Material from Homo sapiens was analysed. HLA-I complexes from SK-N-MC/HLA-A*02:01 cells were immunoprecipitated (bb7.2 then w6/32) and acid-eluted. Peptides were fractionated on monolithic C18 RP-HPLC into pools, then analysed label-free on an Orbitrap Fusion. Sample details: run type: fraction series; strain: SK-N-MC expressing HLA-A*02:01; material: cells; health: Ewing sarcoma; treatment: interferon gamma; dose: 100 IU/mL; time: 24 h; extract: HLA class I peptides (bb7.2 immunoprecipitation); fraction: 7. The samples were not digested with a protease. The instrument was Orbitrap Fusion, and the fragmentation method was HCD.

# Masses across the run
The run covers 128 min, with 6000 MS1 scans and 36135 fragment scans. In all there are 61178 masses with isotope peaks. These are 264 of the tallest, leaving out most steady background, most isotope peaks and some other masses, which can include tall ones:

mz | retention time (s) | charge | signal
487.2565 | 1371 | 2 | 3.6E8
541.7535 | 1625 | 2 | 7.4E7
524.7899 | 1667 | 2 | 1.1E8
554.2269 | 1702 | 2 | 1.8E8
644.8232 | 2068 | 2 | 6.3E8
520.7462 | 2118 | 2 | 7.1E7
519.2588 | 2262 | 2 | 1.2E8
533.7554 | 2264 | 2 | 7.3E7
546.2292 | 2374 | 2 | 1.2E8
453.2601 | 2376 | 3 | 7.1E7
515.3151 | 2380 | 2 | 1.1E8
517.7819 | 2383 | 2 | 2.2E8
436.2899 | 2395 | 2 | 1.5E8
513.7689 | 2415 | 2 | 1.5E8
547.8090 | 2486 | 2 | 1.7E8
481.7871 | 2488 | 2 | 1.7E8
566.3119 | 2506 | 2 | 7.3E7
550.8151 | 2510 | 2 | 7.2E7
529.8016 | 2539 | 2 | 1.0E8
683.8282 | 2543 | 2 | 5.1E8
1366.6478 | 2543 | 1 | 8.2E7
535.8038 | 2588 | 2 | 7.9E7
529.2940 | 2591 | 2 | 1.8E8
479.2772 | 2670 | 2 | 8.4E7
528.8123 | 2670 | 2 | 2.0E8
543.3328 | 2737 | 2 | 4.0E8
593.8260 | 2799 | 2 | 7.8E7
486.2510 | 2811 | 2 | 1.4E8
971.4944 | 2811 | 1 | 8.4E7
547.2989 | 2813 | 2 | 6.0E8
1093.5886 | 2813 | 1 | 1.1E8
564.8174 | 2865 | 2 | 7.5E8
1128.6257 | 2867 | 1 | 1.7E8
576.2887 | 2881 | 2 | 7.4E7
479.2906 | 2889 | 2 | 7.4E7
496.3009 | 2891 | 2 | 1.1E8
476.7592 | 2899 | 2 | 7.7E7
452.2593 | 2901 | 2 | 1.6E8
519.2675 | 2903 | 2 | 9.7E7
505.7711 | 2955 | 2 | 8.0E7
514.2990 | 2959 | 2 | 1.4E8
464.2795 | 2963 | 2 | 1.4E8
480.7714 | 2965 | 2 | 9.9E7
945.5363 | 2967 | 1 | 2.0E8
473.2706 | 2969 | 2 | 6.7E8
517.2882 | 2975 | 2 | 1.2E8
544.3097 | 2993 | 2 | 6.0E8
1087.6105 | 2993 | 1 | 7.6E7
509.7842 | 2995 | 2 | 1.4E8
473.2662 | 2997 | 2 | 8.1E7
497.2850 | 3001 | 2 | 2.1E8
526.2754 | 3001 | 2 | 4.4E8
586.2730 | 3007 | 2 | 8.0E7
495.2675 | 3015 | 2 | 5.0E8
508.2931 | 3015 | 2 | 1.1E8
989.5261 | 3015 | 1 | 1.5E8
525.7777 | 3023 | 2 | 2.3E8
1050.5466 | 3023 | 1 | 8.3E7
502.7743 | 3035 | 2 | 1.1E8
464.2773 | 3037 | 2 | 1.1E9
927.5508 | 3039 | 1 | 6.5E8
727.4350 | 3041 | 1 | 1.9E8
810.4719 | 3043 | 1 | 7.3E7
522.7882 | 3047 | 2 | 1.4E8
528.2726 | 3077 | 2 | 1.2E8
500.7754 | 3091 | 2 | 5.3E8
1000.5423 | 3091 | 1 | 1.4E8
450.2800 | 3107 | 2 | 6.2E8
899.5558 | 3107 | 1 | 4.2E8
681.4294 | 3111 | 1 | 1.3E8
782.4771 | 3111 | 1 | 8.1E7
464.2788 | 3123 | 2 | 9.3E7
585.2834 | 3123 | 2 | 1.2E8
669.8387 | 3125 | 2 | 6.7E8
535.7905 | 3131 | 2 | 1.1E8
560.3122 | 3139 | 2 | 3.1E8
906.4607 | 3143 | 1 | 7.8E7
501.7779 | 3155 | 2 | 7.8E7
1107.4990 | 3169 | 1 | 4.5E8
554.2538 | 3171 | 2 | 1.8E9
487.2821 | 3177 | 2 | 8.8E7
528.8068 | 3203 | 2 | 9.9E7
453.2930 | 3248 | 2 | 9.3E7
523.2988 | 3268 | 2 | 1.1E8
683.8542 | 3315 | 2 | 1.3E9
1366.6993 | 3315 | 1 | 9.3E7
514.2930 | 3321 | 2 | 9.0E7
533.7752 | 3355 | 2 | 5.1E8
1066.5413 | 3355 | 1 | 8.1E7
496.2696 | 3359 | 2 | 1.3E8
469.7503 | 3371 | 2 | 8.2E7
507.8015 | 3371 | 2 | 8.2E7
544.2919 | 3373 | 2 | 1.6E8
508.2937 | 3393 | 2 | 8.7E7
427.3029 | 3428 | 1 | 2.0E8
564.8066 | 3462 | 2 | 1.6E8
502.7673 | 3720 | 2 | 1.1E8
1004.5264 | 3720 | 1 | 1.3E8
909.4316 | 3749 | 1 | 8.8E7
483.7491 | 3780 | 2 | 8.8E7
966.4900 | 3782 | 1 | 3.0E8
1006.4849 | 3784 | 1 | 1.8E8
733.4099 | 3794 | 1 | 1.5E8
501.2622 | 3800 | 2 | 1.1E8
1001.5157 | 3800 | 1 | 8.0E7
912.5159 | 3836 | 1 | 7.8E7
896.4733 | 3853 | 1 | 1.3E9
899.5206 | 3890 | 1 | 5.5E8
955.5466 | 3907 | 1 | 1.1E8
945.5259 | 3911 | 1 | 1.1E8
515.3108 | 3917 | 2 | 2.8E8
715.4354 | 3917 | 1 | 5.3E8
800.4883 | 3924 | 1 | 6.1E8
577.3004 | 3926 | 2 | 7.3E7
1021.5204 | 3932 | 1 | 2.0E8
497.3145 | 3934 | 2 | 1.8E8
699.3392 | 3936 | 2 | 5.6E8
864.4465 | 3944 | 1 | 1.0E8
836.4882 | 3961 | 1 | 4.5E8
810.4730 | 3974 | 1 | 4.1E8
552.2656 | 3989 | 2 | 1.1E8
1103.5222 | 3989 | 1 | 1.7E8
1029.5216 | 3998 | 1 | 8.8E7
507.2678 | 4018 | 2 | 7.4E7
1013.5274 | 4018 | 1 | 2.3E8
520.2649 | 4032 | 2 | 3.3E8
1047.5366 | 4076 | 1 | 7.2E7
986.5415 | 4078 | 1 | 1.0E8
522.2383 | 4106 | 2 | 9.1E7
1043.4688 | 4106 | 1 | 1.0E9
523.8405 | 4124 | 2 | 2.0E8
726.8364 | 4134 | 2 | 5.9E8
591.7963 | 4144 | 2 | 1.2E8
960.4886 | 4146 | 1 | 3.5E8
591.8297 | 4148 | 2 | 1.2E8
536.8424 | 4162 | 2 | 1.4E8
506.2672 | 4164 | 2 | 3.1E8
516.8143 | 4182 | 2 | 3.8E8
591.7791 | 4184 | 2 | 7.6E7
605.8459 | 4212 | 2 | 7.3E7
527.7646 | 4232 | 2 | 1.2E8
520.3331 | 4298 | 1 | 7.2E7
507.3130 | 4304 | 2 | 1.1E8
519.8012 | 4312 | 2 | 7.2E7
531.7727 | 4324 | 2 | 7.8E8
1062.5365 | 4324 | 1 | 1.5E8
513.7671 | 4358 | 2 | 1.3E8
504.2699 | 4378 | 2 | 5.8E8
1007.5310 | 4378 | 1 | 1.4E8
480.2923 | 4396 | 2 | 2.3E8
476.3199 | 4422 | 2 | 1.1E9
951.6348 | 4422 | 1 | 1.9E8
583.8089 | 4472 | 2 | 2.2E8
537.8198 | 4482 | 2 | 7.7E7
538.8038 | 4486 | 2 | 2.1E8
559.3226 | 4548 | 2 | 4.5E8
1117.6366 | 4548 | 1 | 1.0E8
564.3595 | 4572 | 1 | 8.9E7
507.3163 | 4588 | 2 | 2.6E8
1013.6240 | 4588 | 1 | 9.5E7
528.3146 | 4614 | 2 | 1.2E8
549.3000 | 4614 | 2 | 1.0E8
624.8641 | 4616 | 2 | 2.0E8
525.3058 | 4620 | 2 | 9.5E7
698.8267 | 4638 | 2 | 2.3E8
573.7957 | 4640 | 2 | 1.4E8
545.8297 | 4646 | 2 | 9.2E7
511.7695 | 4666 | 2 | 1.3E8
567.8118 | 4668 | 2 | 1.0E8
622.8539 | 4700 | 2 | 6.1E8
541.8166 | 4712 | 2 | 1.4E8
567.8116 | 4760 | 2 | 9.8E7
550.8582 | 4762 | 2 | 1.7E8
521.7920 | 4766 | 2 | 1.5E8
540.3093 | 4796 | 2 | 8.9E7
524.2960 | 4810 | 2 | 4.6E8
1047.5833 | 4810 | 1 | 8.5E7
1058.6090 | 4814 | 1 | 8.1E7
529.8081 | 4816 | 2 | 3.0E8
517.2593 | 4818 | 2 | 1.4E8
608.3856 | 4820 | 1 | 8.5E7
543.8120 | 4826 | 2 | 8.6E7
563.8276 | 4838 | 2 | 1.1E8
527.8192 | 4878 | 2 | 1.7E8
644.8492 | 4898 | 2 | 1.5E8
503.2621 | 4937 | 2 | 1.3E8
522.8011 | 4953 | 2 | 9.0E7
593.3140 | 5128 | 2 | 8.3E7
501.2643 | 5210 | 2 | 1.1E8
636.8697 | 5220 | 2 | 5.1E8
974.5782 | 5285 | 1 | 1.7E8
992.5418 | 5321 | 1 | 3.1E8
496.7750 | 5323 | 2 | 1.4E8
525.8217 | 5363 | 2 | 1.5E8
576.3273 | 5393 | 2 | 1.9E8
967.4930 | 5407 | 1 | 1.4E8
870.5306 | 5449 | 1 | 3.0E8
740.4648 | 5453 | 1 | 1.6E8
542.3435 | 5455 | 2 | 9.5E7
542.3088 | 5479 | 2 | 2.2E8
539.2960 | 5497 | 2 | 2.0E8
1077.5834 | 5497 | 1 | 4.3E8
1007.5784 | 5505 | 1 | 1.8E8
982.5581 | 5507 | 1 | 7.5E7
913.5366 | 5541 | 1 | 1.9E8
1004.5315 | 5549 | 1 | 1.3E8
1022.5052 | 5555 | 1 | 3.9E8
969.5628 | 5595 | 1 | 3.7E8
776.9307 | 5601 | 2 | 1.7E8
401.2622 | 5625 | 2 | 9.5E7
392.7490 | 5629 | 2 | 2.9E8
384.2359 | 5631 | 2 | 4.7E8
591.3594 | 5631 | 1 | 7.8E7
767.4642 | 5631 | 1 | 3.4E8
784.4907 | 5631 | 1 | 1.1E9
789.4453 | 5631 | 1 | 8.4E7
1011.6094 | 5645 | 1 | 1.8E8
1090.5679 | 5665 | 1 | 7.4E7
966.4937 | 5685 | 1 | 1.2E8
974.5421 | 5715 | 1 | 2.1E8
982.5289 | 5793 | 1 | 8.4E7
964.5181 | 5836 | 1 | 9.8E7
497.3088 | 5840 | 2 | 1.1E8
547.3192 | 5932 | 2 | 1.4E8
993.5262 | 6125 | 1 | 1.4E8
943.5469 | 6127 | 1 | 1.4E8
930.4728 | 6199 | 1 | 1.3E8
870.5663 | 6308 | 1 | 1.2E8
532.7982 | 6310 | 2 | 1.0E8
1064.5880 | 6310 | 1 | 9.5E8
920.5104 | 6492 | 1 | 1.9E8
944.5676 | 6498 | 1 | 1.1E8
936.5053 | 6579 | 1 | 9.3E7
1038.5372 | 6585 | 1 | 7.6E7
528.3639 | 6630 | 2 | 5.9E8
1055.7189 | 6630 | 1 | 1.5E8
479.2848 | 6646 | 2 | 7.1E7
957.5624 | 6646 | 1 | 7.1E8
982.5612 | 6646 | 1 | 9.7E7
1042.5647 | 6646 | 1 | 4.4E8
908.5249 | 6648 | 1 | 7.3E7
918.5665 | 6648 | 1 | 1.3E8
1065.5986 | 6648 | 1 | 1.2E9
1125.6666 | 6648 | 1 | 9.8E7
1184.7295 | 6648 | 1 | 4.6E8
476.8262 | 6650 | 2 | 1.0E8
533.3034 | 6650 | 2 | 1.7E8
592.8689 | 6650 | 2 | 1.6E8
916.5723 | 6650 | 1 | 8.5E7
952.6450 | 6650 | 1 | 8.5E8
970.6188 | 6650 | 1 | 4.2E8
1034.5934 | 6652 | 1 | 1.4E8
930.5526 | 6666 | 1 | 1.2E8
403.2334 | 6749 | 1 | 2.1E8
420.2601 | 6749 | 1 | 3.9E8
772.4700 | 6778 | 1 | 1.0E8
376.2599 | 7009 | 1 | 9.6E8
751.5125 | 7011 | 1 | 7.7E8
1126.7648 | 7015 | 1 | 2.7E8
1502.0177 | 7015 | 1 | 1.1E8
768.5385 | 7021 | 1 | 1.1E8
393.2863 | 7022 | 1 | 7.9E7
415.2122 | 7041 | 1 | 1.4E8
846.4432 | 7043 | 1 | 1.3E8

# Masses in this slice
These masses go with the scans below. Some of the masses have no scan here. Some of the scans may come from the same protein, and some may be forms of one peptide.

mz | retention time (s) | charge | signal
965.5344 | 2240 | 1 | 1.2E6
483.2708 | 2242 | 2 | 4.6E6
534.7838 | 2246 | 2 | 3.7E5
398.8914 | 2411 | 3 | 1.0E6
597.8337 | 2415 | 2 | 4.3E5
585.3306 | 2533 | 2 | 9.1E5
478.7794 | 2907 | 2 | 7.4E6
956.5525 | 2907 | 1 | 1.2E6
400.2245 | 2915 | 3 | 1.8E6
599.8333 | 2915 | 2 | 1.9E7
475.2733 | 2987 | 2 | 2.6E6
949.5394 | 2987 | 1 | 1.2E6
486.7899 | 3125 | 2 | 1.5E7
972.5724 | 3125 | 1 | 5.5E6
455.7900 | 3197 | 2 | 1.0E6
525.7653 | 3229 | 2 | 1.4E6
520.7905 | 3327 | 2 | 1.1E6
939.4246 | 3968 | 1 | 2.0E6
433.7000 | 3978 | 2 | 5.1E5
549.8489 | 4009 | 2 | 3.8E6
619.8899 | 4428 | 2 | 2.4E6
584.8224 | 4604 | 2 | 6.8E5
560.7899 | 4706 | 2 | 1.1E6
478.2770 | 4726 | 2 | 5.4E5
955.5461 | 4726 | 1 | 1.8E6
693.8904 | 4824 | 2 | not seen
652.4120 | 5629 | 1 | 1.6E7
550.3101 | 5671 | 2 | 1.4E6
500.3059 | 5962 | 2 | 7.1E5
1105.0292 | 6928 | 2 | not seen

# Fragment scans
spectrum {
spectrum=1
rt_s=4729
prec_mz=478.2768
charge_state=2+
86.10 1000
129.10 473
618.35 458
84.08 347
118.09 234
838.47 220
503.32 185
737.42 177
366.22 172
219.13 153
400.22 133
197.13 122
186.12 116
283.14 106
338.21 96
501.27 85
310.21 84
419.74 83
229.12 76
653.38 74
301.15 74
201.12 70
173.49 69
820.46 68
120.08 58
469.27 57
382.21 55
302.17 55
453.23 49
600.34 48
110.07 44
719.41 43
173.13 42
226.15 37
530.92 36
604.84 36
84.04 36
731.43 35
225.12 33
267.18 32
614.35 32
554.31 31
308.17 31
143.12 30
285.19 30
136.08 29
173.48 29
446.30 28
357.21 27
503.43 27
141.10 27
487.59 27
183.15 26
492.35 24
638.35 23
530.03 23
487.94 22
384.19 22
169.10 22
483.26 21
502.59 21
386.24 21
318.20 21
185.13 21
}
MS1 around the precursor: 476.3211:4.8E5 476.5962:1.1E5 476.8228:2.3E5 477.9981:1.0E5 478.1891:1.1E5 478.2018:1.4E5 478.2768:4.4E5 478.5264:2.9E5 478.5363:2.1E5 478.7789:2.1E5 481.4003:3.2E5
Peptide candidates:
1. (pyro)-QLIDGKVTV: secure, 99%
What each peak is:
m/z 86.10: immonium L/I
m/z 618.35: y(6)
m/z 84.08: immonium K-17
m/z 118.09: y(1)
m/z 838.47: b(8)
m/z 503.32: y(5)
m/z 737.42: b(7)
m/z 366.22: y(7)^2+
m/z 219.13: y(2)
m/z 400.22: DGKV internal
m/z 197.13: a(2)
m/z 186.12: GK internal
m/z 338.21: b(3)
m/z 310.21: a(3)
m/z 419.74: b(8)^2+
m/z 229.12: ID internal
m/z 301.15: DGK internal
m/z 201.12: y(2)-18
m/z 820.46: b(8)-18
m/z 469.27: parent-18^2+
m/z 453.23: b(4)
m/z 600.34: y(6)-18
m/z 719.41: b(7)-18
m/z 84.04: a(1)
m/z 731.43: y(7)
m/z 225.12: b(2)
m/z 285.19: GKV internal
m/z 446.30: y(4)
m/z 357.21: y(7)-18^2+
m/z 638.35: b(6)
m/z 386.24: GKVT internal
m/z 318.20: y(3)

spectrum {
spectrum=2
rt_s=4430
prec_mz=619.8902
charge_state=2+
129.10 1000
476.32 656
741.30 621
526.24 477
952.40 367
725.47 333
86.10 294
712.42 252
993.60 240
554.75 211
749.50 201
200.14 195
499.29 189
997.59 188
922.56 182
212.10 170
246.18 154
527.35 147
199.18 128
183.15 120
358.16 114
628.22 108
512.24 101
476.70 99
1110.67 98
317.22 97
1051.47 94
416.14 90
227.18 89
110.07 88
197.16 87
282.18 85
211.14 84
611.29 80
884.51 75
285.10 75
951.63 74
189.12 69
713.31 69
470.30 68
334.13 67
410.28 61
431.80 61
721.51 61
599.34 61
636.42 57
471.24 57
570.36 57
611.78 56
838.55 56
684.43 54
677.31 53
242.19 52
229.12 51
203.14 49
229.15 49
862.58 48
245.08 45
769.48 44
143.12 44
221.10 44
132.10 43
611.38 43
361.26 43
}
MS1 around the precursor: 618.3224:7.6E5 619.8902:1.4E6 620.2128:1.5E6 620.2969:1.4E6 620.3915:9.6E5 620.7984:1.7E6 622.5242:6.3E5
Peptide candidates:
1. KLLDELPIAKV: secure, 99%
What each peak is:
m/z 86.10: immonium L/I
m/z 712.42: b(6)
m/z 993.60: b(9)
m/z 997.59: y(9)
m/z 922.56: b(8)
m/z 246.18: y(2)
m/z 527.35: y(5)
m/z 358.16: LDE internal
m/z 1110.67: y(10)
m/z 317.22: y(3)
m/z 282.18: PIA internal
m/z 884.51: y(8)
m/z 470.30: b(4)
m/z 410.28: PIAK internal
m/z 599.34: b(5)
m/z 471.24: LLDE internal
m/z 684.43: a(6)
m/z 242.19: b(2)
m/z 229.15: y(2)-17
m/z 769.48: y(7)
m/z 611.38: parent-17^2+
Likely also present: HM(ox)MPDLPNVGL, charge 2, m/z 620.30; its peaks: y(1) 132.10, y(2) 189.12, b(2) 285.10, b(3) 416.14, y(5) 499.29, b(5) 628.22, b(6) 741.30, b(8) 952.40, b(9) 1051.47

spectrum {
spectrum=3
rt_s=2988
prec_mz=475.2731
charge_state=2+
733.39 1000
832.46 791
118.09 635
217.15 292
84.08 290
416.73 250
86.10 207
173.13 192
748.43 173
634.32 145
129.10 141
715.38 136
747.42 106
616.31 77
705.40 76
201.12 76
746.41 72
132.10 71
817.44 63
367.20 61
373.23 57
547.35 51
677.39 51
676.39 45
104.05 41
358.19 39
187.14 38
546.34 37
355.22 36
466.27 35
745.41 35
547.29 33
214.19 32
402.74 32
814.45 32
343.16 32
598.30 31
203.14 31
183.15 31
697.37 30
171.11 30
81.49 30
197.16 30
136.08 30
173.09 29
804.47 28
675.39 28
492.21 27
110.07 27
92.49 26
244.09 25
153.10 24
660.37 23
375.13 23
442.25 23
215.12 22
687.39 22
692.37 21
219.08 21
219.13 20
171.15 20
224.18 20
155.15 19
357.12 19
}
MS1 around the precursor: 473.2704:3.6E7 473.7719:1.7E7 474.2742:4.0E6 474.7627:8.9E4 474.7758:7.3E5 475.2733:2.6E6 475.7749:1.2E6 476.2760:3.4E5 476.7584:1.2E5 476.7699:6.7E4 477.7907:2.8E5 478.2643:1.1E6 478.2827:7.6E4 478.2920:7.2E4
Peptide candidates:
1. KLMSSSVVV: secure, 99%
What each peak is:
m/z 733.39: b(7)
m/z 832.46: b(8)
m/z 118.09: y(1)
m/z 217.15: y(2)
m/z 84.08: immonium K-17
m/z 416.73: b(8)^2+
m/z 86.10: immonium L/I
m/z 634.32: b(6)
m/z 715.38: b(7)-18
m/z 616.31: b(6)-18
m/z 705.40: a(7)
m/z 367.20: b(7)^2+
m/z 373.23: b(3)
m/z 104.05: immonium M
m/z 358.19: b(7)-18^2+
m/z 355.22: b(3)-18
m/z 466.27: parent-18^2+
m/z 547.29: b(5)
m/z 214.19: a(2)
m/z 814.45: b(8)-18
m/z 804.47: a(8)
m/z 442.25: b(4)-18
m/z 219.08: MS internal
m/z 224.18: b(2)-18

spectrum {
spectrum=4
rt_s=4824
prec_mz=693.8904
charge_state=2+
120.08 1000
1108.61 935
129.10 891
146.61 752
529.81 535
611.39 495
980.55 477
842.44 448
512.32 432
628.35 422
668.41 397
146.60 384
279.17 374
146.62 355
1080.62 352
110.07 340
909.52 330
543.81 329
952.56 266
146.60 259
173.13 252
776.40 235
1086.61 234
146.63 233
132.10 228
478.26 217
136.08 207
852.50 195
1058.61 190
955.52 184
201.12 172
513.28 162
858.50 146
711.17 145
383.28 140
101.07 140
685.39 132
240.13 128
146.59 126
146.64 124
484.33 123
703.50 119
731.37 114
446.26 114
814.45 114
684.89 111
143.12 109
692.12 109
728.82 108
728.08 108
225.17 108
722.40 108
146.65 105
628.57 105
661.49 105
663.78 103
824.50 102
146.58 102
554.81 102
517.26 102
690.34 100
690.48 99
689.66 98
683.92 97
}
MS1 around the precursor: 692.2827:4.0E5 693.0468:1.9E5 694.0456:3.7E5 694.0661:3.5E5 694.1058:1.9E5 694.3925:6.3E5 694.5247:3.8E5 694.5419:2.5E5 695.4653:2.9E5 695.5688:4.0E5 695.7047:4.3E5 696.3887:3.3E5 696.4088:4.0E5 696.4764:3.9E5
Peptide candidates:
1. RLIEVGPSGAQFL: secure, 99%
What each peak is:
m/z 120.08: immonium F
m/z 1108.61: b(11)
m/z 611.39: b(5)
m/z 980.55: b(10)
m/z 512.32: b(4)
m/z 628.35: b(12)^2+
m/z 668.41: b(6)
m/z 279.17: y(2)
m/z 1080.62: a(11)
m/z 909.52: b(9)
m/z 952.56: a(10)
m/z 776.40: y(8)
m/z 132.10: y(1)
m/z 478.26: y(4)
m/z 852.50: b(8)
m/z 383.28: b(3)
m/z 101.07: immonium Q
m/z 685.39: parent-17^2+
m/z 484.33: a(4)
m/z 446.26: b(9)-18^2+
m/z 684.89: parent-18^2+
m/z 824.50: a(8)
m/z 554.81: b(11)^2+

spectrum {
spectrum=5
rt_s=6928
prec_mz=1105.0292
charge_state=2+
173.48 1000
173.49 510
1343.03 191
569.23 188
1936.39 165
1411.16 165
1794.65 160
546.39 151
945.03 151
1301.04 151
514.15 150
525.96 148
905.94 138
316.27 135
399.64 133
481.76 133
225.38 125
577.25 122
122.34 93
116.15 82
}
Peptide candidates: unidentified

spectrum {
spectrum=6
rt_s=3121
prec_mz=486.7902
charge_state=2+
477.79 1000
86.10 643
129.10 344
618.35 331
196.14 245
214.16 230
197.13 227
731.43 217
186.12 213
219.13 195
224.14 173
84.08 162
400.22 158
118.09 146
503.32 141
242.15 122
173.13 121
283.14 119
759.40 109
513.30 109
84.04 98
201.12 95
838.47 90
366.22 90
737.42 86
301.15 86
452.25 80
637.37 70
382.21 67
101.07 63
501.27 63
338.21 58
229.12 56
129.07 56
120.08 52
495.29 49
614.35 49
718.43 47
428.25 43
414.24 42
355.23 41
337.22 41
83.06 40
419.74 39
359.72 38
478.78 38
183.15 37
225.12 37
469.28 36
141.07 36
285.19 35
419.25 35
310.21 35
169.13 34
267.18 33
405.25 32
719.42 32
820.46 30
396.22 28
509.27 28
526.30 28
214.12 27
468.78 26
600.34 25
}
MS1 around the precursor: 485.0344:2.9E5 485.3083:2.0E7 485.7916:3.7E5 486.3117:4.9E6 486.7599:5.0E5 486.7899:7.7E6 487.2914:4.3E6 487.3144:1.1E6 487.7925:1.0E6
Relative to scan 1, this peptide measures about 17.03 Da heavier. Recurring here: that scan's y(1), y(2), y(5), y(6), y(7) and y(7)^2+. Shifted by that mass, divided by the ion's charge: scan 1's b(2) to 242.15, b(3) to 355.23, b(8)^2+ to 428.25.
Peptide candidates:
1. QLIDGKVTV: secure, 99%
What each peak is:
m/z 477.79: parent-18^2+
m/z 86.10: immonium L/I
m/z 618.35: y(6)
m/z 214.16: a(2)
m/z 731.43: y(7)
m/z 186.12: GK internal
m/z 219.13: y(2)
m/z 224.14: b(2)-18
m/z 84.08: immonium K-17
m/z 400.22: DGKV internal
m/z 118.09: y(1)
m/z 503.32: y(5)
m/z 242.15: b(2)
m/z 84.04: immonium Q-17
m/z 201.12: y(2)-18
m/z 838.47: b(8)-17
m/z 366.22: y(7)^2+
m/z 737.42: b(7)-17
m/z 301.15: DGK internal
m/z 452.25: b(4)-18
m/z 637.37: b(6)-18
m/z 101.07: a(1)
m/z 338.21: b(3)-17
m/z 229.12: ID internal
m/z 428.25: b(8)^2+
m/z 414.24: IDGK internal
m/z 355.23: b(3)
m/z 337.22: b(3)-18
m/z 419.74: b(8)-17^2+
m/z 225.12: b(2)-17
m/z 285.19: GKV internal
m/z 419.25: b(8)-18^2+
m/z 509.27: b(5)-18
m/z 600.34: y(6)-18

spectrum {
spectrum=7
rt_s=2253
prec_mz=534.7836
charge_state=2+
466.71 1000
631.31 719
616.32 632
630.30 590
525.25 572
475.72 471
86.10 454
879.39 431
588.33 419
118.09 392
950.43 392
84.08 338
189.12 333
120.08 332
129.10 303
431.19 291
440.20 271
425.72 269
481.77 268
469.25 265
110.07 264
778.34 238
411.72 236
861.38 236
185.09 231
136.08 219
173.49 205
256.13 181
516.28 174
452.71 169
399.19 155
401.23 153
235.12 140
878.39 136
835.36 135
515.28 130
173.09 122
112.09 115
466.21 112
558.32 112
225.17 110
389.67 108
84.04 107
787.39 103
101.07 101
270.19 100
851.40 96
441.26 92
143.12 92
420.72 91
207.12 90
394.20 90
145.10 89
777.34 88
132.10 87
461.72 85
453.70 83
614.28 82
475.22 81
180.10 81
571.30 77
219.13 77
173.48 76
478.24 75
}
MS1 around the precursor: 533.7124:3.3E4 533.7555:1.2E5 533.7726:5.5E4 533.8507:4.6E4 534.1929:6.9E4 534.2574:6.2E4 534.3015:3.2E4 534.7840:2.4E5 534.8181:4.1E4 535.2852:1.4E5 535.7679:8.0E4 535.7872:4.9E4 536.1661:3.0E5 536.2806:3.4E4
Peptide candidates:
1. RPSQFPHSL: probable, 95%
What each peak is:
m/z 616.32: b(5)
m/z 86.10: immonium L/I
m/z 588.33: a(5)
m/z 120.08: immonium F
m/z 425.72: b(7)^2+
m/z 469.25: b(4)
m/z 110.07: immonium H
m/z 112.09: immonium R-17
m/z 84.04: immonium Q-17
m/z 101.07: immonium Q
m/z 441.26: a(4)
m/z 132.10: y(1)
m/z 219.13: y(2)
Likely also present: RLMNDM(ox)TAV, charge 2, m/z 533.76; its peaks: y(1) 118.09, y(2) 189.12, b(2) 270.19, b(3) 401.23, b(4) 515.28, b(5) 630.30, b(6) 777.34, b(7) 878.39

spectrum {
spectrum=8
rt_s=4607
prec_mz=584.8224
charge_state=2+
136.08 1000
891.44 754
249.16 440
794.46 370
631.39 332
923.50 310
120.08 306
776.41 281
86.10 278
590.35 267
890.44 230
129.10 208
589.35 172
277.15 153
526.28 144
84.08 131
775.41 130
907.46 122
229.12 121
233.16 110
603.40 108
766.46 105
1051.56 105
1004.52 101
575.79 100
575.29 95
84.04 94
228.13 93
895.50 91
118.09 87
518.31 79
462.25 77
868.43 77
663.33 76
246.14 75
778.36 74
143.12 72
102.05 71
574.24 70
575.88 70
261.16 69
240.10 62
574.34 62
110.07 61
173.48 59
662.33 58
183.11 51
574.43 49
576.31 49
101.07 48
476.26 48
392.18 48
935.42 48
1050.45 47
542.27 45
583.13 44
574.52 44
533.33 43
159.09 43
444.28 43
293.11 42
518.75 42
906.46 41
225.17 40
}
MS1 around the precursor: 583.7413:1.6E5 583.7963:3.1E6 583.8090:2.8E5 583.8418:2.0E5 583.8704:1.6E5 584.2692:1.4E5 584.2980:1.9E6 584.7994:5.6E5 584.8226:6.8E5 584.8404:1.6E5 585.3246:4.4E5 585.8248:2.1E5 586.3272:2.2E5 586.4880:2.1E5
Peptide candidates:
1. RLFTLYEQV: secure, 99%
What each peak is:
m/z 136.08: immonium Y
m/z 794.46: b(6)
m/z 631.39: b(5)
m/z 923.50: b(7)
m/z 120.08: immonium F
m/z 86.10: immonium L/I
m/z 526.28: b(8)^2+
m/z 229.12: y(2)-17
m/z 603.40: a(5)
m/z 766.46: a(6)
m/z 1051.56: b(8)
m/z 84.04: immonium E-18
m/z 228.13: y(2)-18
m/z 895.50: a(7)
m/z 118.09: y(1)
m/z 518.31: b(4)
m/z 462.25: b(7)^2+
m/z 246.14: y(2)
m/z 102.05: immonium E
m/z 576.31: parent-17^2+
m/z 101.07: immonium Q
Likely also present: YLDGEGPFRL, charge 2, m/z 583.80; its peaks: b(2) 277.15, b(3) 392.18, y(5) 589.35, y(7) 775.41, y(8) 890.44

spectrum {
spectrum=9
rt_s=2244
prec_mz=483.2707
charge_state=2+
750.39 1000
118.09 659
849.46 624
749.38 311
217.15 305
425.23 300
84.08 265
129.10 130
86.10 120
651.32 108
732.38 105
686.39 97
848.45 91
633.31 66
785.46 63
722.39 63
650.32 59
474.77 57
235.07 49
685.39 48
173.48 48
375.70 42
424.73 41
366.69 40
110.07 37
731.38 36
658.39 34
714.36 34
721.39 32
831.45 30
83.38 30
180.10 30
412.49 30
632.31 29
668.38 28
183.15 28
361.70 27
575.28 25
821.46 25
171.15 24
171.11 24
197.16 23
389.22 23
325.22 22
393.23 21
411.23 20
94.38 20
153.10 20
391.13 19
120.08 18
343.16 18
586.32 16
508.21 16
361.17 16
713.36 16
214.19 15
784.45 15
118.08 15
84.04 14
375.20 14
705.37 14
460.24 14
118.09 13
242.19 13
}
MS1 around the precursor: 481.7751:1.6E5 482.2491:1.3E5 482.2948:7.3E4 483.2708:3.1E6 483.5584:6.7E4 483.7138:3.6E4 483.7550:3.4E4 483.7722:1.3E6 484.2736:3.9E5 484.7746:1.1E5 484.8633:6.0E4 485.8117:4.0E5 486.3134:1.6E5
Against scan 3, this peptide measures about 16.00 Da heavier. Shared peaks include that scan's y(1) and y(2). Shifted by that mass, divided by the ion's charge: scan 3's b(3) to 389.22, b(6) to 650.32, b(7) to 749.38, b(7)^2+ to 375.20, b(8) to 848.45.
Peptide candidates:
1. KLM(ox)SSSVVV: secure, 99%
What each peak is:
m/z 118.09: y(1)
m/z 749.38: b(7)
m/z 217.15: y(2)
m/z 84.08: immonium K-17
m/z 86.10: immonium L/I
m/z 848.45: b(8)
m/z 650.32: b(6)
m/z 685.39: b(7)-64
m/z 424.73: b(8)^2+
m/z 731.38: b(7)-18
m/z 721.39: a(7)
m/z 632.31: b(6)-18
m/z 389.22: b(3)
m/z 325.22: b(3)-64
m/z 586.32: b(6)-64
m/z 361.17: SSSV internal
m/z 214.19: a(2)
m/z 784.45: b(8)-64
m/z 375.20: b(7)^2+
m/z 242.19: b(2)

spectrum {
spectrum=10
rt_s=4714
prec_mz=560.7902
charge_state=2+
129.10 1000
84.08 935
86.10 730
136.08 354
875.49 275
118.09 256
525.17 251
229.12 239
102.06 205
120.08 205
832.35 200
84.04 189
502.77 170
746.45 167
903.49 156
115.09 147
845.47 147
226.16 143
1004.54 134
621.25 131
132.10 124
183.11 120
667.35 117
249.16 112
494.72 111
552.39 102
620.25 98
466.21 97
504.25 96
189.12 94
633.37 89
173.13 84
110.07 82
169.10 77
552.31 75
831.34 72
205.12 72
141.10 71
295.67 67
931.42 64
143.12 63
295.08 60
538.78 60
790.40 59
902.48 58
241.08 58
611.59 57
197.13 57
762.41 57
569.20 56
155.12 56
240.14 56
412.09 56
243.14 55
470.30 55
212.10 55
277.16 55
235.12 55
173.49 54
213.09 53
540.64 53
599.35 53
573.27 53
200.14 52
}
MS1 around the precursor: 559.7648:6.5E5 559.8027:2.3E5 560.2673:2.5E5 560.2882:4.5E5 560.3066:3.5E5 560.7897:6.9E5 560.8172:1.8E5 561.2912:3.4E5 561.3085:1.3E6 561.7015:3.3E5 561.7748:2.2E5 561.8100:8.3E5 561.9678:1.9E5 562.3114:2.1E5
Peptide candidates: none found

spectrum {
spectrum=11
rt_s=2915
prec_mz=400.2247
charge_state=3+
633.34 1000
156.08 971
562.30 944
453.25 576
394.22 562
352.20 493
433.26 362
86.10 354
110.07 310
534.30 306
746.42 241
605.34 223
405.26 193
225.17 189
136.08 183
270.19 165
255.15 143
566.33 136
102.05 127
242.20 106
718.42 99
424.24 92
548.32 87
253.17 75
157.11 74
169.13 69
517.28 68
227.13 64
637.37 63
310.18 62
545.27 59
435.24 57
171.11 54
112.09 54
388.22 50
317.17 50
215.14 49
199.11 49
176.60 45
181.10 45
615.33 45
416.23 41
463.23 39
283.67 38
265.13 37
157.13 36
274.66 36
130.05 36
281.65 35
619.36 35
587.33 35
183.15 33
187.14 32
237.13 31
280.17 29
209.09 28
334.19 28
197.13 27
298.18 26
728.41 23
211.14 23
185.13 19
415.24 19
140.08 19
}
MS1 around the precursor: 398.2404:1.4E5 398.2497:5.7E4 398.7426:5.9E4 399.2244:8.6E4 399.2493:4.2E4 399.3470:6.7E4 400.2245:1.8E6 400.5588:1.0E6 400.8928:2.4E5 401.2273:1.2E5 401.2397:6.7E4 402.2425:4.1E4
Peptide candidates:
1. RLYEALTPVH: secure, 99%
What each peak is:
m/z 633.34: b(5)
m/z 156.08: y(1)
m/z 562.30: b(4)
m/z 453.25: y(4)
m/z 394.22: parent-18^3+
m/z 352.20: y(3)
m/z 433.26: b(3)
m/z 86.10: immonium L/I
m/z 110.07: immonium H
m/z 534.30: a(4)
m/z 746.42: b(6)
m/z 605.34: a(5)
m/z 405.26: a(3)
m/z 136.08: immonium Y
m/z 270.19: b(2)
m/z 255.15: y(2)
m/z 566.33: y(5)
m/z 102.05: immonium E
m/z 242.20: a(2)
m/z 718.42: a(6)
m/z 424.24: b(7)^2+
m/z 548.32: y(5)-18
m/z 253.17: b(2)-17
m/z 169.13: PV-28 internal
m/z 227.13: y(4)^2+
m/z 637.37: y(6)
m/z 310.18: y(6)-18^2+
m/z 545.27: b(4)-17
m/z 435.24: y(4)-18
m/z 171.11: TP-28 internal
m/z 112.09: immonium R-17
m/z 317.17: b(5)^2+
m/z 215.14: LT internal
m/z 199.11: TP internal
m/z 176.60: y(3)^2+
m/z 181.10: TP-18 internal
m/z 615.33: b(5)-18
m/z 416.23: b(3)-17
m/z 283.67: y(5)^2+
m/z 157.13: AL-28 internal
m/z 274.66: y(5)-18^2+
m/z 281.65: b(4)^2+
m/z 619.36: y(6)-18
m/z 187.14: LT-28 internal
m/z 237.13: y(2)-18
m/z 280.17: TPV-18 internal
m/z 334.19: y(3)-18
m/z 197.13: PV internal
m/z 298.18: TPV internal
m/z 728.41: b(6)-18
m/z 185.13: AL internal
m/z 415.24: b(3)-18

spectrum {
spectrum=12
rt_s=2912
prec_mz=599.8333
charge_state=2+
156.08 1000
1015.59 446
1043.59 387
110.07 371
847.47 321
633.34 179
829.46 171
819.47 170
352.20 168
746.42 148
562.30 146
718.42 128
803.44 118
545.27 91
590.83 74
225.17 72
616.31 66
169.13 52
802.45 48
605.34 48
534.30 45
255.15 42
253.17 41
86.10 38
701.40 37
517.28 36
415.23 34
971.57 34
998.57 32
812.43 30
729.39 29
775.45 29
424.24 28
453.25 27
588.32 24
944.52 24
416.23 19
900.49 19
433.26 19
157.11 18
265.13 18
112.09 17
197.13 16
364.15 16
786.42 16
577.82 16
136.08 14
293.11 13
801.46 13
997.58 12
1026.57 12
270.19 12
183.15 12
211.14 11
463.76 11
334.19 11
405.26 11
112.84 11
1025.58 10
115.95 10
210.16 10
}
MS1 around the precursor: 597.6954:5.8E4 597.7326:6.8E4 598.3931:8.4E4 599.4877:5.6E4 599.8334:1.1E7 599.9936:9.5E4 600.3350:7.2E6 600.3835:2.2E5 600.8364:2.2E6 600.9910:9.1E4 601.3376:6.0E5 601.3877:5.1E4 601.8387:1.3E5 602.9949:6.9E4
Same neutral mass as scan 11, in a different charge state and at about the same time. The peaks in common include that scan's b(4), b(5), b(6), b(7)^2+, y(1), y(2), y(3) and y(4).
Peptide candidates:
1. RLYEALTPVH: secure, 99%
What each peak is:
m/z 156.08: y(1)
m/z 1015.59: a(9)
m/z 1043.59: b(9)
m/z 110.07: immonium H
m/z 847.47: b(7)
m/z 633.34: b(5)
m/z 829.46: b(7)-18
m/z 819.47: a(7)
m/z 352.20: y(3)
m/z 746.42: b(6)
m/z 562.30: b(4)
m/z 718.42: a(6)
m/z 545.27: b(4)-17
m/z 590.83: parent-18^2+
m/z 616.31: b(5)-17
m/z 169.13: PV-28 internal
m/z 605.34: a(5)
m/z 534.30: a(4)
m/z 255.15: y(2)
m/z 253.17: b(2)-17
m/z 86.10: immonium L/I
m/z 415.23: b(7)-18^2+
m/z 729.39: b(6)-17
m/z 424.24: b(7)^2+
m/z 453.25: y(4)
m/z 944.52: b(8)
m/z 416.23: b(3)-17
m/z 433.26: b(3)
m/z 112.09: immonium R-17
m/z 197.13: PV internal
m/z 364.15: YEA internal
m/z 136.08: immonium Y
m/z 293.11: YE internal
m/z 1026.57: b(9)-17
m/z 270.19: b(2)
m/z 463.76: b(8)-18^2+
m/z 334.19: y(3)-18
m/z 405.26: a(3)
m/z 1025.58: b(9)-18

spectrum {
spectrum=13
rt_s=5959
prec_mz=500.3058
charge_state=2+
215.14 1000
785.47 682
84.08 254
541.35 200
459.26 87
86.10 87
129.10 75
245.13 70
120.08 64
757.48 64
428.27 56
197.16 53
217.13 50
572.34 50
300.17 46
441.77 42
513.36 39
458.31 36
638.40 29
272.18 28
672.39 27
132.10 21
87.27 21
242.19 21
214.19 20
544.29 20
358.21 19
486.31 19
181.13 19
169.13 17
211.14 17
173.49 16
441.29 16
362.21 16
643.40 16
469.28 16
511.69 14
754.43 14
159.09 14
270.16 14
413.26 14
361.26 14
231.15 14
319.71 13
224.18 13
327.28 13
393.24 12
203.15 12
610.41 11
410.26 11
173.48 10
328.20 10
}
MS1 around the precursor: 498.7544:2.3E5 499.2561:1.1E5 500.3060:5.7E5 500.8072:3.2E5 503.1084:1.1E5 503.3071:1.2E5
Peptide candidates:
1. KIWLPFPV: probable, 95%
What each peak is:
m/z 215.14: y(2)
m/z 785.47: b(6)
m/z 84.08: immonium K-17
m/z 541.35: b(4)
m/z 459.26: y(4)
m/z 86.10: immonium L/I
m/z 245.13: PF internal
m/z 120.08: immonium F
m/z 757.48: a(6)
m/z 428.27: b(3)
m/z 217.13: PF-28 internal
m/z 572.34: y(5)
m/z 300.17: IW internal
m/z 441.77: b(7)^2+
m/z 513.36: a(4)
m/z 638.40: b(5)
m/z 272.18: IW-28 internal
m/z 242.19: b(2)
m/z 214.19: a(2)
m/z 544.29: WLPF internal
m/z 358.21: LPF internal
m/z 211.14: LP internal
m/z 362.21: y(3)
m/z 159.09: immonium W
m/z 413.26: IWL internal
m/z 319.71: b(5)^2+
m/z 224.18: b(2)-18
m/z 393.24: b(6)^2+
m/z 610.41: a(5)
m/z 410.26: b(3)-18

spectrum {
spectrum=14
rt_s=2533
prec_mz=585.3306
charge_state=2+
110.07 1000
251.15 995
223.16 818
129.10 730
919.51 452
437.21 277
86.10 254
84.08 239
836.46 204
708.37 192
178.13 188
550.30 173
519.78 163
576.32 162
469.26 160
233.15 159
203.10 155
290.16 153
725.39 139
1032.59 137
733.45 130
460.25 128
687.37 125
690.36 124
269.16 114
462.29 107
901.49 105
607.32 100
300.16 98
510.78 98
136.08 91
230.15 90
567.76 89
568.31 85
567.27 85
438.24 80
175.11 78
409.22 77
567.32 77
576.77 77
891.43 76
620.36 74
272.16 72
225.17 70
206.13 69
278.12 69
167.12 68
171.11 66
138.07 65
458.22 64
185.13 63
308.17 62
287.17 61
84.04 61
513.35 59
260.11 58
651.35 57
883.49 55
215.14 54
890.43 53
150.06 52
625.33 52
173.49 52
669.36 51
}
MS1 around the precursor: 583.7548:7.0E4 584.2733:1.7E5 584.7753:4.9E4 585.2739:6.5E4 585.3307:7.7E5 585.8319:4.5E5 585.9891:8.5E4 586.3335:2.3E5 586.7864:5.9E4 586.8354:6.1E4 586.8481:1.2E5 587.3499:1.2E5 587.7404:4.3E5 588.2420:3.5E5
Peptide candidates:
1. HLGEIGTKTTL: secure, 99%
What each peak is:
m/z 110.07: immonium H
m/z 251.15: b(2)
m/z 223.16: a(2)
m/z 919.51: y(9)
m/z 437.21: b(4)
m/z 86.10: immonium L/I
m/z 84.08: immonium K-17
m/z 836.46: b(8)
m/z 708.37: b(7)
m/z 550.30: b(5)
m/z 519.78: b(10)^2+
m/z 576.32: parent-18^2+
m/z 469.26: b(9)^2+
m/z 233.15: y(2)
m/z 203.10: TT internal
m/z 290.16: b(3)-18
m/z 1032.59: y(10)
m/z 733.45: y(7)
m/z 690.36: b(7)-18
m/z 269.16: GTK-18 internal
m/z 462.29: y(4)
m/z 901.49: y(9)-18
m/z 607.32: b(6)
m/z 300.16: LGE internal
m/z 510.78: b(10)-18^2+
m/z 230.15: TK internal
m/z 175.11: TT-28 internal
m/z 409.22: a(4)
m/z 620.36: y(6)
m/z 272.16: IGT internal
m/z 171.11: LG internal
m/z 308.17: b(3)
m/z 287.17: GTK internal
m/z 84.04: immonium E-18
m/z 215.14: y(2)-18

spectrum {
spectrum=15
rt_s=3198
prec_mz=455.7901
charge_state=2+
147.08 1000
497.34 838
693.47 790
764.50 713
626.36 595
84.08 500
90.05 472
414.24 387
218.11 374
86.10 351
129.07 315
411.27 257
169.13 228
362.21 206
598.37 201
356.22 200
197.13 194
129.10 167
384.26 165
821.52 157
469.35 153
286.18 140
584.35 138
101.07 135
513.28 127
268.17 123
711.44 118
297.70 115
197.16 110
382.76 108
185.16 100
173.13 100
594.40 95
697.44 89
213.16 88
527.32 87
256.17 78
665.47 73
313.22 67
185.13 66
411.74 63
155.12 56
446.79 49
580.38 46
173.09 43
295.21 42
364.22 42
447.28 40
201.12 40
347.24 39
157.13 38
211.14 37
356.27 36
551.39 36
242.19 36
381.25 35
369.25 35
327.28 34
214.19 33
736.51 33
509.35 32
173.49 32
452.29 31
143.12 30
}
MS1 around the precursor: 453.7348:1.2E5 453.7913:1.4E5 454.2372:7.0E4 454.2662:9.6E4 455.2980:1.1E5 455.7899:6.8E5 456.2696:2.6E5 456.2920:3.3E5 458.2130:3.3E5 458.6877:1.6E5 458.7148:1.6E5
Peptide candidates:
1. KLAALPVAGA: secure, 99%
What each peak is:
m/z 147.08: y(2)
m/z 497.34: b(5)
m/z 693.47: b(7)
m/z 764.50: b(8)
m/z 84.08: immonium K-17
m/z 90.05: y(1)
m/z 414.24: y(5)
m/z 218.11: y(3)
m/z 86.10: immonium L/I
m/z 129.07: y(2)-18
m/z 411.27: b(9)^2+
m/z 169.13: PV-28 internal
m/z 197.13: PV internal
m/z 384.26: b(4)
m/z 821.52: b(9)
m/z 469.35: a(5)
m/z 268.17: PVA internal
m/z 297.70: b(6)^2+
m/z 382.76: b(8)^2+
m/z 594.40: b(6)
m/z 527.32: y(6)
m/z 256.17: LAA internal
m/z 665.47: a(7)
m/z 313.22: b(3)
m/z 185.13: LA internal
m/z 446.79: parent-18^2+
m/z 295.21: b(3)-18
m/z 447.28: parent-17^2+
m/z 347.24: b(7)^2+
m/z 157.13: LA-28 internal
m/z 211.14: LP internal
m/z 356.27: a(4)
m/z 242.19: b(2)
m/z 381.25: ALPV internal
m/z 369.25: LAAL internal
m/z 214.19: a(2)
m/z 736.51: a(8)

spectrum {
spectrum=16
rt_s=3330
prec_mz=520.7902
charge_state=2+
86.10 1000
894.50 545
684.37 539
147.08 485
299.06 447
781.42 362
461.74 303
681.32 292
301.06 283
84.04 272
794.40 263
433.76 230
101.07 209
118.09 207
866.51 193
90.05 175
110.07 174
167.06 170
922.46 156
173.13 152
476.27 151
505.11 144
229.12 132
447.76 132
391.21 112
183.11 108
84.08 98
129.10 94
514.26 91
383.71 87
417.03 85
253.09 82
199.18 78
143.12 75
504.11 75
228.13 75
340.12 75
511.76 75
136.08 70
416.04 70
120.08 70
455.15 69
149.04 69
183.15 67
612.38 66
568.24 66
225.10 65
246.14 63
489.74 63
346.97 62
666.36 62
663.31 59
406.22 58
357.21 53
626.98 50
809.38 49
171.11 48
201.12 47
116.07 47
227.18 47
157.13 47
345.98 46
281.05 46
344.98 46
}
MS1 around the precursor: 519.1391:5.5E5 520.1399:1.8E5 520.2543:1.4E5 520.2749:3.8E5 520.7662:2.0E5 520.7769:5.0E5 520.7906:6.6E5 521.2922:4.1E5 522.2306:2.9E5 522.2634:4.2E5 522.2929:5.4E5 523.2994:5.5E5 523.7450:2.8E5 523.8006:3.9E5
Peptide candidates:
1. GLIREDPIGA: probable, 85%
What each peak is:
m/z 86.10: immonium L/I
m/z 894.50: b(8)
m/z 684.37: b(6)
m/z 147.08: y(2)
m/z 781.42: b(7)
m/z 84.04: immonium E-18
m/z 866.51: a(8)
m/z 90.05: y(1)
m/z 476.27: b(9)^2+
m/z 447.76: b(8)^2+
m/z 391.21: b(7)^2+
m/z 514.26: IRED internal
m/z 143.12: a(2)
m/z 666.36: b(6)-18
m/z 357.21: y(4)
m/z 171.11: b(2)

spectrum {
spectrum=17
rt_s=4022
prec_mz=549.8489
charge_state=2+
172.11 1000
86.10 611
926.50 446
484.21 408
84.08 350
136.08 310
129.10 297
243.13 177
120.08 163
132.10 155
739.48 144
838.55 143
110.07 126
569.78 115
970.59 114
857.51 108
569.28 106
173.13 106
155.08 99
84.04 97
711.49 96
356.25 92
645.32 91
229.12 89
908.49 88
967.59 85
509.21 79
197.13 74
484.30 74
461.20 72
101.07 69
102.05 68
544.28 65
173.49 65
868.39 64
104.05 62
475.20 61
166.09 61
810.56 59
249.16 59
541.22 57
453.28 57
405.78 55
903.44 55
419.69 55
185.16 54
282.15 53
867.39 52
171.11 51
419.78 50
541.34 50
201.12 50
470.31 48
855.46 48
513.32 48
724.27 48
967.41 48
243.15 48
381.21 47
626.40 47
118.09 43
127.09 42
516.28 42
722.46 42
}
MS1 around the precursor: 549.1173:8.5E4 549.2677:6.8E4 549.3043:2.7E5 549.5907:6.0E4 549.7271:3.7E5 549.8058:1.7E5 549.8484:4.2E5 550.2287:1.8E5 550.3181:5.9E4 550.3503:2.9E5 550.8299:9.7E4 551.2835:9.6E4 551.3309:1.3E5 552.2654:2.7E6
Peptide candidates:
1. KIDRLIVEL: probable, 85%
2. KILRVEVEI: outside chance, 5%
The evidence is split between these peptides.
What each peak is under the best match:
m/z 86.10: immonium L/I
m/z 84.08: immonium K-17
m/z 243.13: y(2)-18
m/z 132.10: y(1)
m/z 739.48: b(6)
m/z 838.55: b(7)
m/z 970.59: y(8)
m/z 857.51: y(7)
m/z 84.04: immonium E-18
m/z 711.49: a(6)
m/z 967.59: b(8)
m/z 484.30: b(8)^2+
m/z 102.05: immonium E
m/z 810.56: a(7)
m/z 419.78: b(7)^2+
m/z 541.34: parent-17^2+
m/z 513.32: b(4)
m/z 626.40: b(5)
m/z 722.46: b(6)-17

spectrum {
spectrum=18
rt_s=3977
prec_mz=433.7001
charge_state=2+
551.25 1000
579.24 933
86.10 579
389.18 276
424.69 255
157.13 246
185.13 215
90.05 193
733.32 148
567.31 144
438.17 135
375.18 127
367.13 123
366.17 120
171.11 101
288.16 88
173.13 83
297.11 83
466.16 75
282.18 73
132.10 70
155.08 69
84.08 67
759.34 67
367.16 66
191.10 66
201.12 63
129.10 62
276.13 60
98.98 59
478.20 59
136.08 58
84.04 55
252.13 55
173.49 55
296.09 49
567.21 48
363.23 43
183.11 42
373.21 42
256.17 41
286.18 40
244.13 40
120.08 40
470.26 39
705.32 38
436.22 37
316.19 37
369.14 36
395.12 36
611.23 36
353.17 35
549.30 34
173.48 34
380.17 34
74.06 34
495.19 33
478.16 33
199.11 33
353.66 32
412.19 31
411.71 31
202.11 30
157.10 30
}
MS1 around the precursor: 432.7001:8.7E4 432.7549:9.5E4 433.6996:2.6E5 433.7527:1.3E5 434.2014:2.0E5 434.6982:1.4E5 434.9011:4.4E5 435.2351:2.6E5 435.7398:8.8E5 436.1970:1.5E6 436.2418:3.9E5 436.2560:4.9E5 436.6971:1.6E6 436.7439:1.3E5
Peptide candidates: unknown

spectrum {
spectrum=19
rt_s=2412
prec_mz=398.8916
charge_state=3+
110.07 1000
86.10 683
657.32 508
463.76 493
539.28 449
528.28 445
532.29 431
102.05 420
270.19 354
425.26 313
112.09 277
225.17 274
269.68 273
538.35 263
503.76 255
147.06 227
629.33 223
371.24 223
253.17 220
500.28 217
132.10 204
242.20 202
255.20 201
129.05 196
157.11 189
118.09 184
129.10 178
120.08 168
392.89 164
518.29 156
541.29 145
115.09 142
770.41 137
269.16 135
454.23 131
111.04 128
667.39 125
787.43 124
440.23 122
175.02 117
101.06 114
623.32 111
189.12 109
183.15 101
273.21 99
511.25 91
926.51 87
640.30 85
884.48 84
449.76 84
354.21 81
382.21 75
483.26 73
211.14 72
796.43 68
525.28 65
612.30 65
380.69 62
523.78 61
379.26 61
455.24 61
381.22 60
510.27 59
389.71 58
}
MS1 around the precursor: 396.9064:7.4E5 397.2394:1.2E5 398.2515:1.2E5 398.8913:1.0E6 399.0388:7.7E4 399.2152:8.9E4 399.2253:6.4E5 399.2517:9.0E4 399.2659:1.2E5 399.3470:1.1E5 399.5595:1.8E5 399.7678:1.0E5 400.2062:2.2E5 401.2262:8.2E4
Peptide candidates:
1. RLEEEIRHL: secure, 99%
What each peak is:
m/z 110.07: immonium H
m/z 86.10: immonium L/I
m/z 657.32: b(5)
m/z 463.76: b(7)^2+
m/z 528.28: b(4)
m/z 532.29: b(8)^2+
m/z 102.05: immonium E
m/z 270.19: b(2)
m/z 425.26: y(3)
m/z 112.09: immonium R-17
m/z 269.68: y(4)^2+
m/z 538.35: y(4)
m/z 629.33: a(5)
m/z 371.24: a(3)
m/z 253.17: b(2)-17
m/z 500.28: a(4)
m/z 132.10: y(1)
m/z 242.20: a(2)
m/z 392.89: parent-18^3+
m/z 770.41: b(6)
m/z 269.16: y(2)
m/z 667.39: y(5)
m/z 511.25: b(4)-17
m/z 926.51: b(7)
m/z 640.30: b(5)-17
m/z 382.21: b(3)-17
m/z 796.43: y(6)
m/z 523.78: b(8)-17^2+
m/z 455.24: b(7)-17^2+
m/z 381.22: b(3)-18
m/z 510.27: b(4)-18
m/z 389.71: y(6)-18^2+

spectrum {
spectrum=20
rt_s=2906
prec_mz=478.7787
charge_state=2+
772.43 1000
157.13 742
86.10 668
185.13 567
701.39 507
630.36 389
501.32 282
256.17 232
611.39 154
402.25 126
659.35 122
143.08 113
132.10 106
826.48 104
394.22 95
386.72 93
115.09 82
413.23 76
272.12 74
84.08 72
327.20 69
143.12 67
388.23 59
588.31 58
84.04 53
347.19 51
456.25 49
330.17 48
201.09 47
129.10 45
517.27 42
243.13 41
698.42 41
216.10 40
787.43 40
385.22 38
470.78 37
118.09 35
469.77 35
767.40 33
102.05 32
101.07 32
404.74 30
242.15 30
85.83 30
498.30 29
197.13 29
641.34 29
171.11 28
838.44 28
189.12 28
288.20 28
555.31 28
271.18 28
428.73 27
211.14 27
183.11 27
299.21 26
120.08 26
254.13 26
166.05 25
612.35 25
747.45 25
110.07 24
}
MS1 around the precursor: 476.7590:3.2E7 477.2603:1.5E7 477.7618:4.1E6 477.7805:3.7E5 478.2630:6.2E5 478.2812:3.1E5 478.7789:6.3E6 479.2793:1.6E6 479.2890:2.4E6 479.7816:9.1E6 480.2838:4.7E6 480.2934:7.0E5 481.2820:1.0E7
Peptide candidates:
1. ALAAEVNRL: secure, 99%
What each peak is:
m/z 772.43: y(7)
m/z 157.13: a(2)
m/z 86.10: immonium L/I
m/z 185.13: b(2)
m/z 701.39: y(6)
m/z 630.36: y(5)
m/z 501.32: y(4)
m/z 256.17: b(3)
m/z 402.25: y(3)
m/z 143.08: AA internal
m/z 132.10: y(1)
m/z 386.72: y(7)^2+
m/z 115.09: AA-28 internal
m/z 413.23: b(8)^2+
m/z 272.12: AAE internal
m/z 327.20: b(4)
m/z 84.04: immonium E-18
m/z 456.25: b(5)
m/z 201.09: AE internal
m/z 385.22: y(3)-17
m/z 469.77: parent-18^2+
m/z 102.05: immonium E
m/z 288.20: y(2)
m/z 555.31: b(6)
m/z 271.18: y(2)-17
m/z 299.21: a(4)
m/z 612.35: y(5)-18
Likely also present: KLAQGISQL, charge 2, m/z 479.29; its peaks: y(3) 347.19, b(5) 498.30, b(6) 611.39, b(7) 698.42, b(8) 826.48

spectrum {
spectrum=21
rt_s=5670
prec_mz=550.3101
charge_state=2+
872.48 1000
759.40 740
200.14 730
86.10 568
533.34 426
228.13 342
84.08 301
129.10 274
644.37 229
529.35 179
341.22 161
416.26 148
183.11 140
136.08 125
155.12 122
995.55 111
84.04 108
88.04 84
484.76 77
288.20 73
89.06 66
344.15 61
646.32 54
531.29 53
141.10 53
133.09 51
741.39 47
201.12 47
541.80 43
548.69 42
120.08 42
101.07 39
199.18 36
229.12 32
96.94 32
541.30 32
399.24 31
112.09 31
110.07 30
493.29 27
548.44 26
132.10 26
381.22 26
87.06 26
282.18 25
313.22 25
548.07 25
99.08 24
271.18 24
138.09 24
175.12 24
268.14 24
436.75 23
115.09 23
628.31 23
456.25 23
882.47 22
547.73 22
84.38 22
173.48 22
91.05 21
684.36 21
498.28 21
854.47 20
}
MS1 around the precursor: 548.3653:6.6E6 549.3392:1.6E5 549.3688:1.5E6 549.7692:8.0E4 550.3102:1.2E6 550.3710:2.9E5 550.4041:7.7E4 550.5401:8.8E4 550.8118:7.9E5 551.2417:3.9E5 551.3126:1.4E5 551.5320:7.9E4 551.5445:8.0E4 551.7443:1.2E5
Peptide candidates:
1. NLLDDLQRL: secure, 99%
What each peak is:
m/z 872.48: y(7)
m/z 759.40: y(6)
m/z 200.14: a(2)
m/z 86.10: immonium L/I
m/z 228.13: b(2)
m/z 644.37: y(5)
m/z 529.35: y(4)
m/z 341.22: b(3)
m/z 416.26: y(3)
m/z 84.04: immonium Q-17
m/z 88.04: immonium D
m/z 484.76: b(8)^2+
m/z 288.20: y(2)
m/z 344.15: LDD internal
m/z 741.39: y(6)-18
m/z 201.12: LD-28 internal
m/z 541.80: parent-17^2+
m/z 101.07: immonium Q
m/z 229.12: LD internal
m/z 541.30: parent-18^2+
m/z 399.24: y(3)-17
m/z 112.09: immonium R-17
m/z 493.29: y(8)^2+
m/z 132.10: y(1)
m/z 87.06: a(1)
m/z 313.22: a(3)
m/z 271.18: y(2)-17
m/z 436.75: y(7)^2+
m/z 456.25: b(4)
m/z 684.36: b(6)
m/z 854.47: y(7)-18

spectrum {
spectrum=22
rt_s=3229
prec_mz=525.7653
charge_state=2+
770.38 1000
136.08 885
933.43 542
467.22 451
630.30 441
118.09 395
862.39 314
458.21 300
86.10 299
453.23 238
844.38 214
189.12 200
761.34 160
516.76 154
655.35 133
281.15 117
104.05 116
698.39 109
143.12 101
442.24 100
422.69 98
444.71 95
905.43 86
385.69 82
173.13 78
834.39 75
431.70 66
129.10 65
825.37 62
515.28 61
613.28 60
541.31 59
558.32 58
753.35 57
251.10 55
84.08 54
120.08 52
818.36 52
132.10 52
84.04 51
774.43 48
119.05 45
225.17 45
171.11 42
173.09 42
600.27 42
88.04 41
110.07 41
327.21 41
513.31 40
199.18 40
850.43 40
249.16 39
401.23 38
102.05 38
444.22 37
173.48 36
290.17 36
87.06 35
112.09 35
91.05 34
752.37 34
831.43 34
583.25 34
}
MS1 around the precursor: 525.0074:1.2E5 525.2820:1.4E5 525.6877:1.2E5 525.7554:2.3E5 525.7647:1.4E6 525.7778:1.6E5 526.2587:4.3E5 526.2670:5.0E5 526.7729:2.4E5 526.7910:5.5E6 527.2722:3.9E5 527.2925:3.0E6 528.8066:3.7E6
Peptide candidates:
1. GLRDVNDYV: secure, 99%
What each peak is:
m/z 770.38: b(7)
m/z 136.08: immonium Y
m/z 933.43: b(8)
m/z 467.22: b(8)^2+
m/z 118.09: y(1)
m/z 86.10: immonium L/I
m/z 516.76: parent-18^2+
m/z 655.35: b(6)
m/z 281.15: y(2)
m/z 143.12: a(2)
m/z 442.24: b(4)
m/z 385.69: b(7)^2+
m/z 541.31: b(5)
m/z 753.35: b(7)-17
m/z 171.11: b(2)
m/z 88.04: immonium D
m/z 327.21: b(3)
m/z 513.31: a(5)
m/z 87.06: immonium N
m/z 112.09: immonium R-17
m/z 752.37: b(7)-18
Likely also present: RLMNDMTAV, charge 2, m/z 525.76; its peaks: y(2) 189.12, y(3) 290.17, b(3) 401.23, b(4) 515.28, b(5) 630.30, b(6) 761.34, b(7) 862.39

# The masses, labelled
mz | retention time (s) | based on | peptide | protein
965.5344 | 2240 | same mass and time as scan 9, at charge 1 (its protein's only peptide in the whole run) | KLM(ox)SSSVVV | BLTP3B (rests on one peptide)
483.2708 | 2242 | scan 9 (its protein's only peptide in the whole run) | KLM(ox)SSSVVV | BLTP3B (rests on one peptide)
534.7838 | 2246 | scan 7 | RPSQFPHSL | TUBGCP5
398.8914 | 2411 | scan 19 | RLEEEIRHL | DES
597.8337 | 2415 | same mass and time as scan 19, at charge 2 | RLEEEIRHL | DES
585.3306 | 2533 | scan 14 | HLGEIGTKTTL | RUVBL1
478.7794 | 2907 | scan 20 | ALAAEVNRL | DES
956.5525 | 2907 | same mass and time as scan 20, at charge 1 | ALAAEVNRL | DES
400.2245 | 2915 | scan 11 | RLYEALTPVH | CPSF3
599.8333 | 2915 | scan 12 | RLYEALTPVH | CPSF3
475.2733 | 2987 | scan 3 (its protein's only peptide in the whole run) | KLMSSSVVV | BLTP3B (rests on one peptide)
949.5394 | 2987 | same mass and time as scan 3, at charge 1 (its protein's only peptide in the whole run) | KLMSSSVVV | BLTP3B (rests on one peptide)
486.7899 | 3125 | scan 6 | QLIDGKVTV | TUBGCP5
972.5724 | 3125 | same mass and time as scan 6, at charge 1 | QLIDGKVTV | TUBGCP5
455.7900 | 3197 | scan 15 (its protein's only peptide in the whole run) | KLAALPVAGA | STX17 (rests on one peptide)
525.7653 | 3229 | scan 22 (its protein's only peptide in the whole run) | GLRDVNDYV | INPP5K (rests on one peptide)
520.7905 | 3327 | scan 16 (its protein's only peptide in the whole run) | GLIREDPIGA | MT-ND6 (rests on one peptide)
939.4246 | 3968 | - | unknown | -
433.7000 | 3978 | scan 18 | unknown | -
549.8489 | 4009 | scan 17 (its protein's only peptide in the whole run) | KIDRLIVEL | EFL1 (rests on one peptide)
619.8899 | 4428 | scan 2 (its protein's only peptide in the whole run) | KLLDELPIAKV | ASB7 (rests on one peptide)
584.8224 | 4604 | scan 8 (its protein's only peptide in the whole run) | RLFTLYEQV | TEP1 (rests on one peptide)
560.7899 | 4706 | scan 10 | unknown | -
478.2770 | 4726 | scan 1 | (pyro)-QLIDGKVTV | TUBGCP5
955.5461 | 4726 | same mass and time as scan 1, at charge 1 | (pyro)-QLIDGKVTV | TUBGCP5
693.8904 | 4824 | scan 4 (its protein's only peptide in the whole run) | RLIEVGPSGAQFL | ANK2 (rests on one peptide)
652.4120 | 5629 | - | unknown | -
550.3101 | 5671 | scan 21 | NLLDDLQRL | DES
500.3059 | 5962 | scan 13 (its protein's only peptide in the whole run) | KIWLPFPV | TMED5 (rests on one peptide)
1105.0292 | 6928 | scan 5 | unknown | -

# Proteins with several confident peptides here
- Scans 1, 6 and 7: 2 peptides of Gamma-tubulin complex component 5 (TUBGCP5, Q96RT8). These scans cover residues 228-236 and 288-296 of its 1024 residues.
- Scans 19, 20 and 21: 3 peptides of Desmin (DES, P17661). These scans cover residues 135-143, 182-190 and 369-377 of its 470 residues.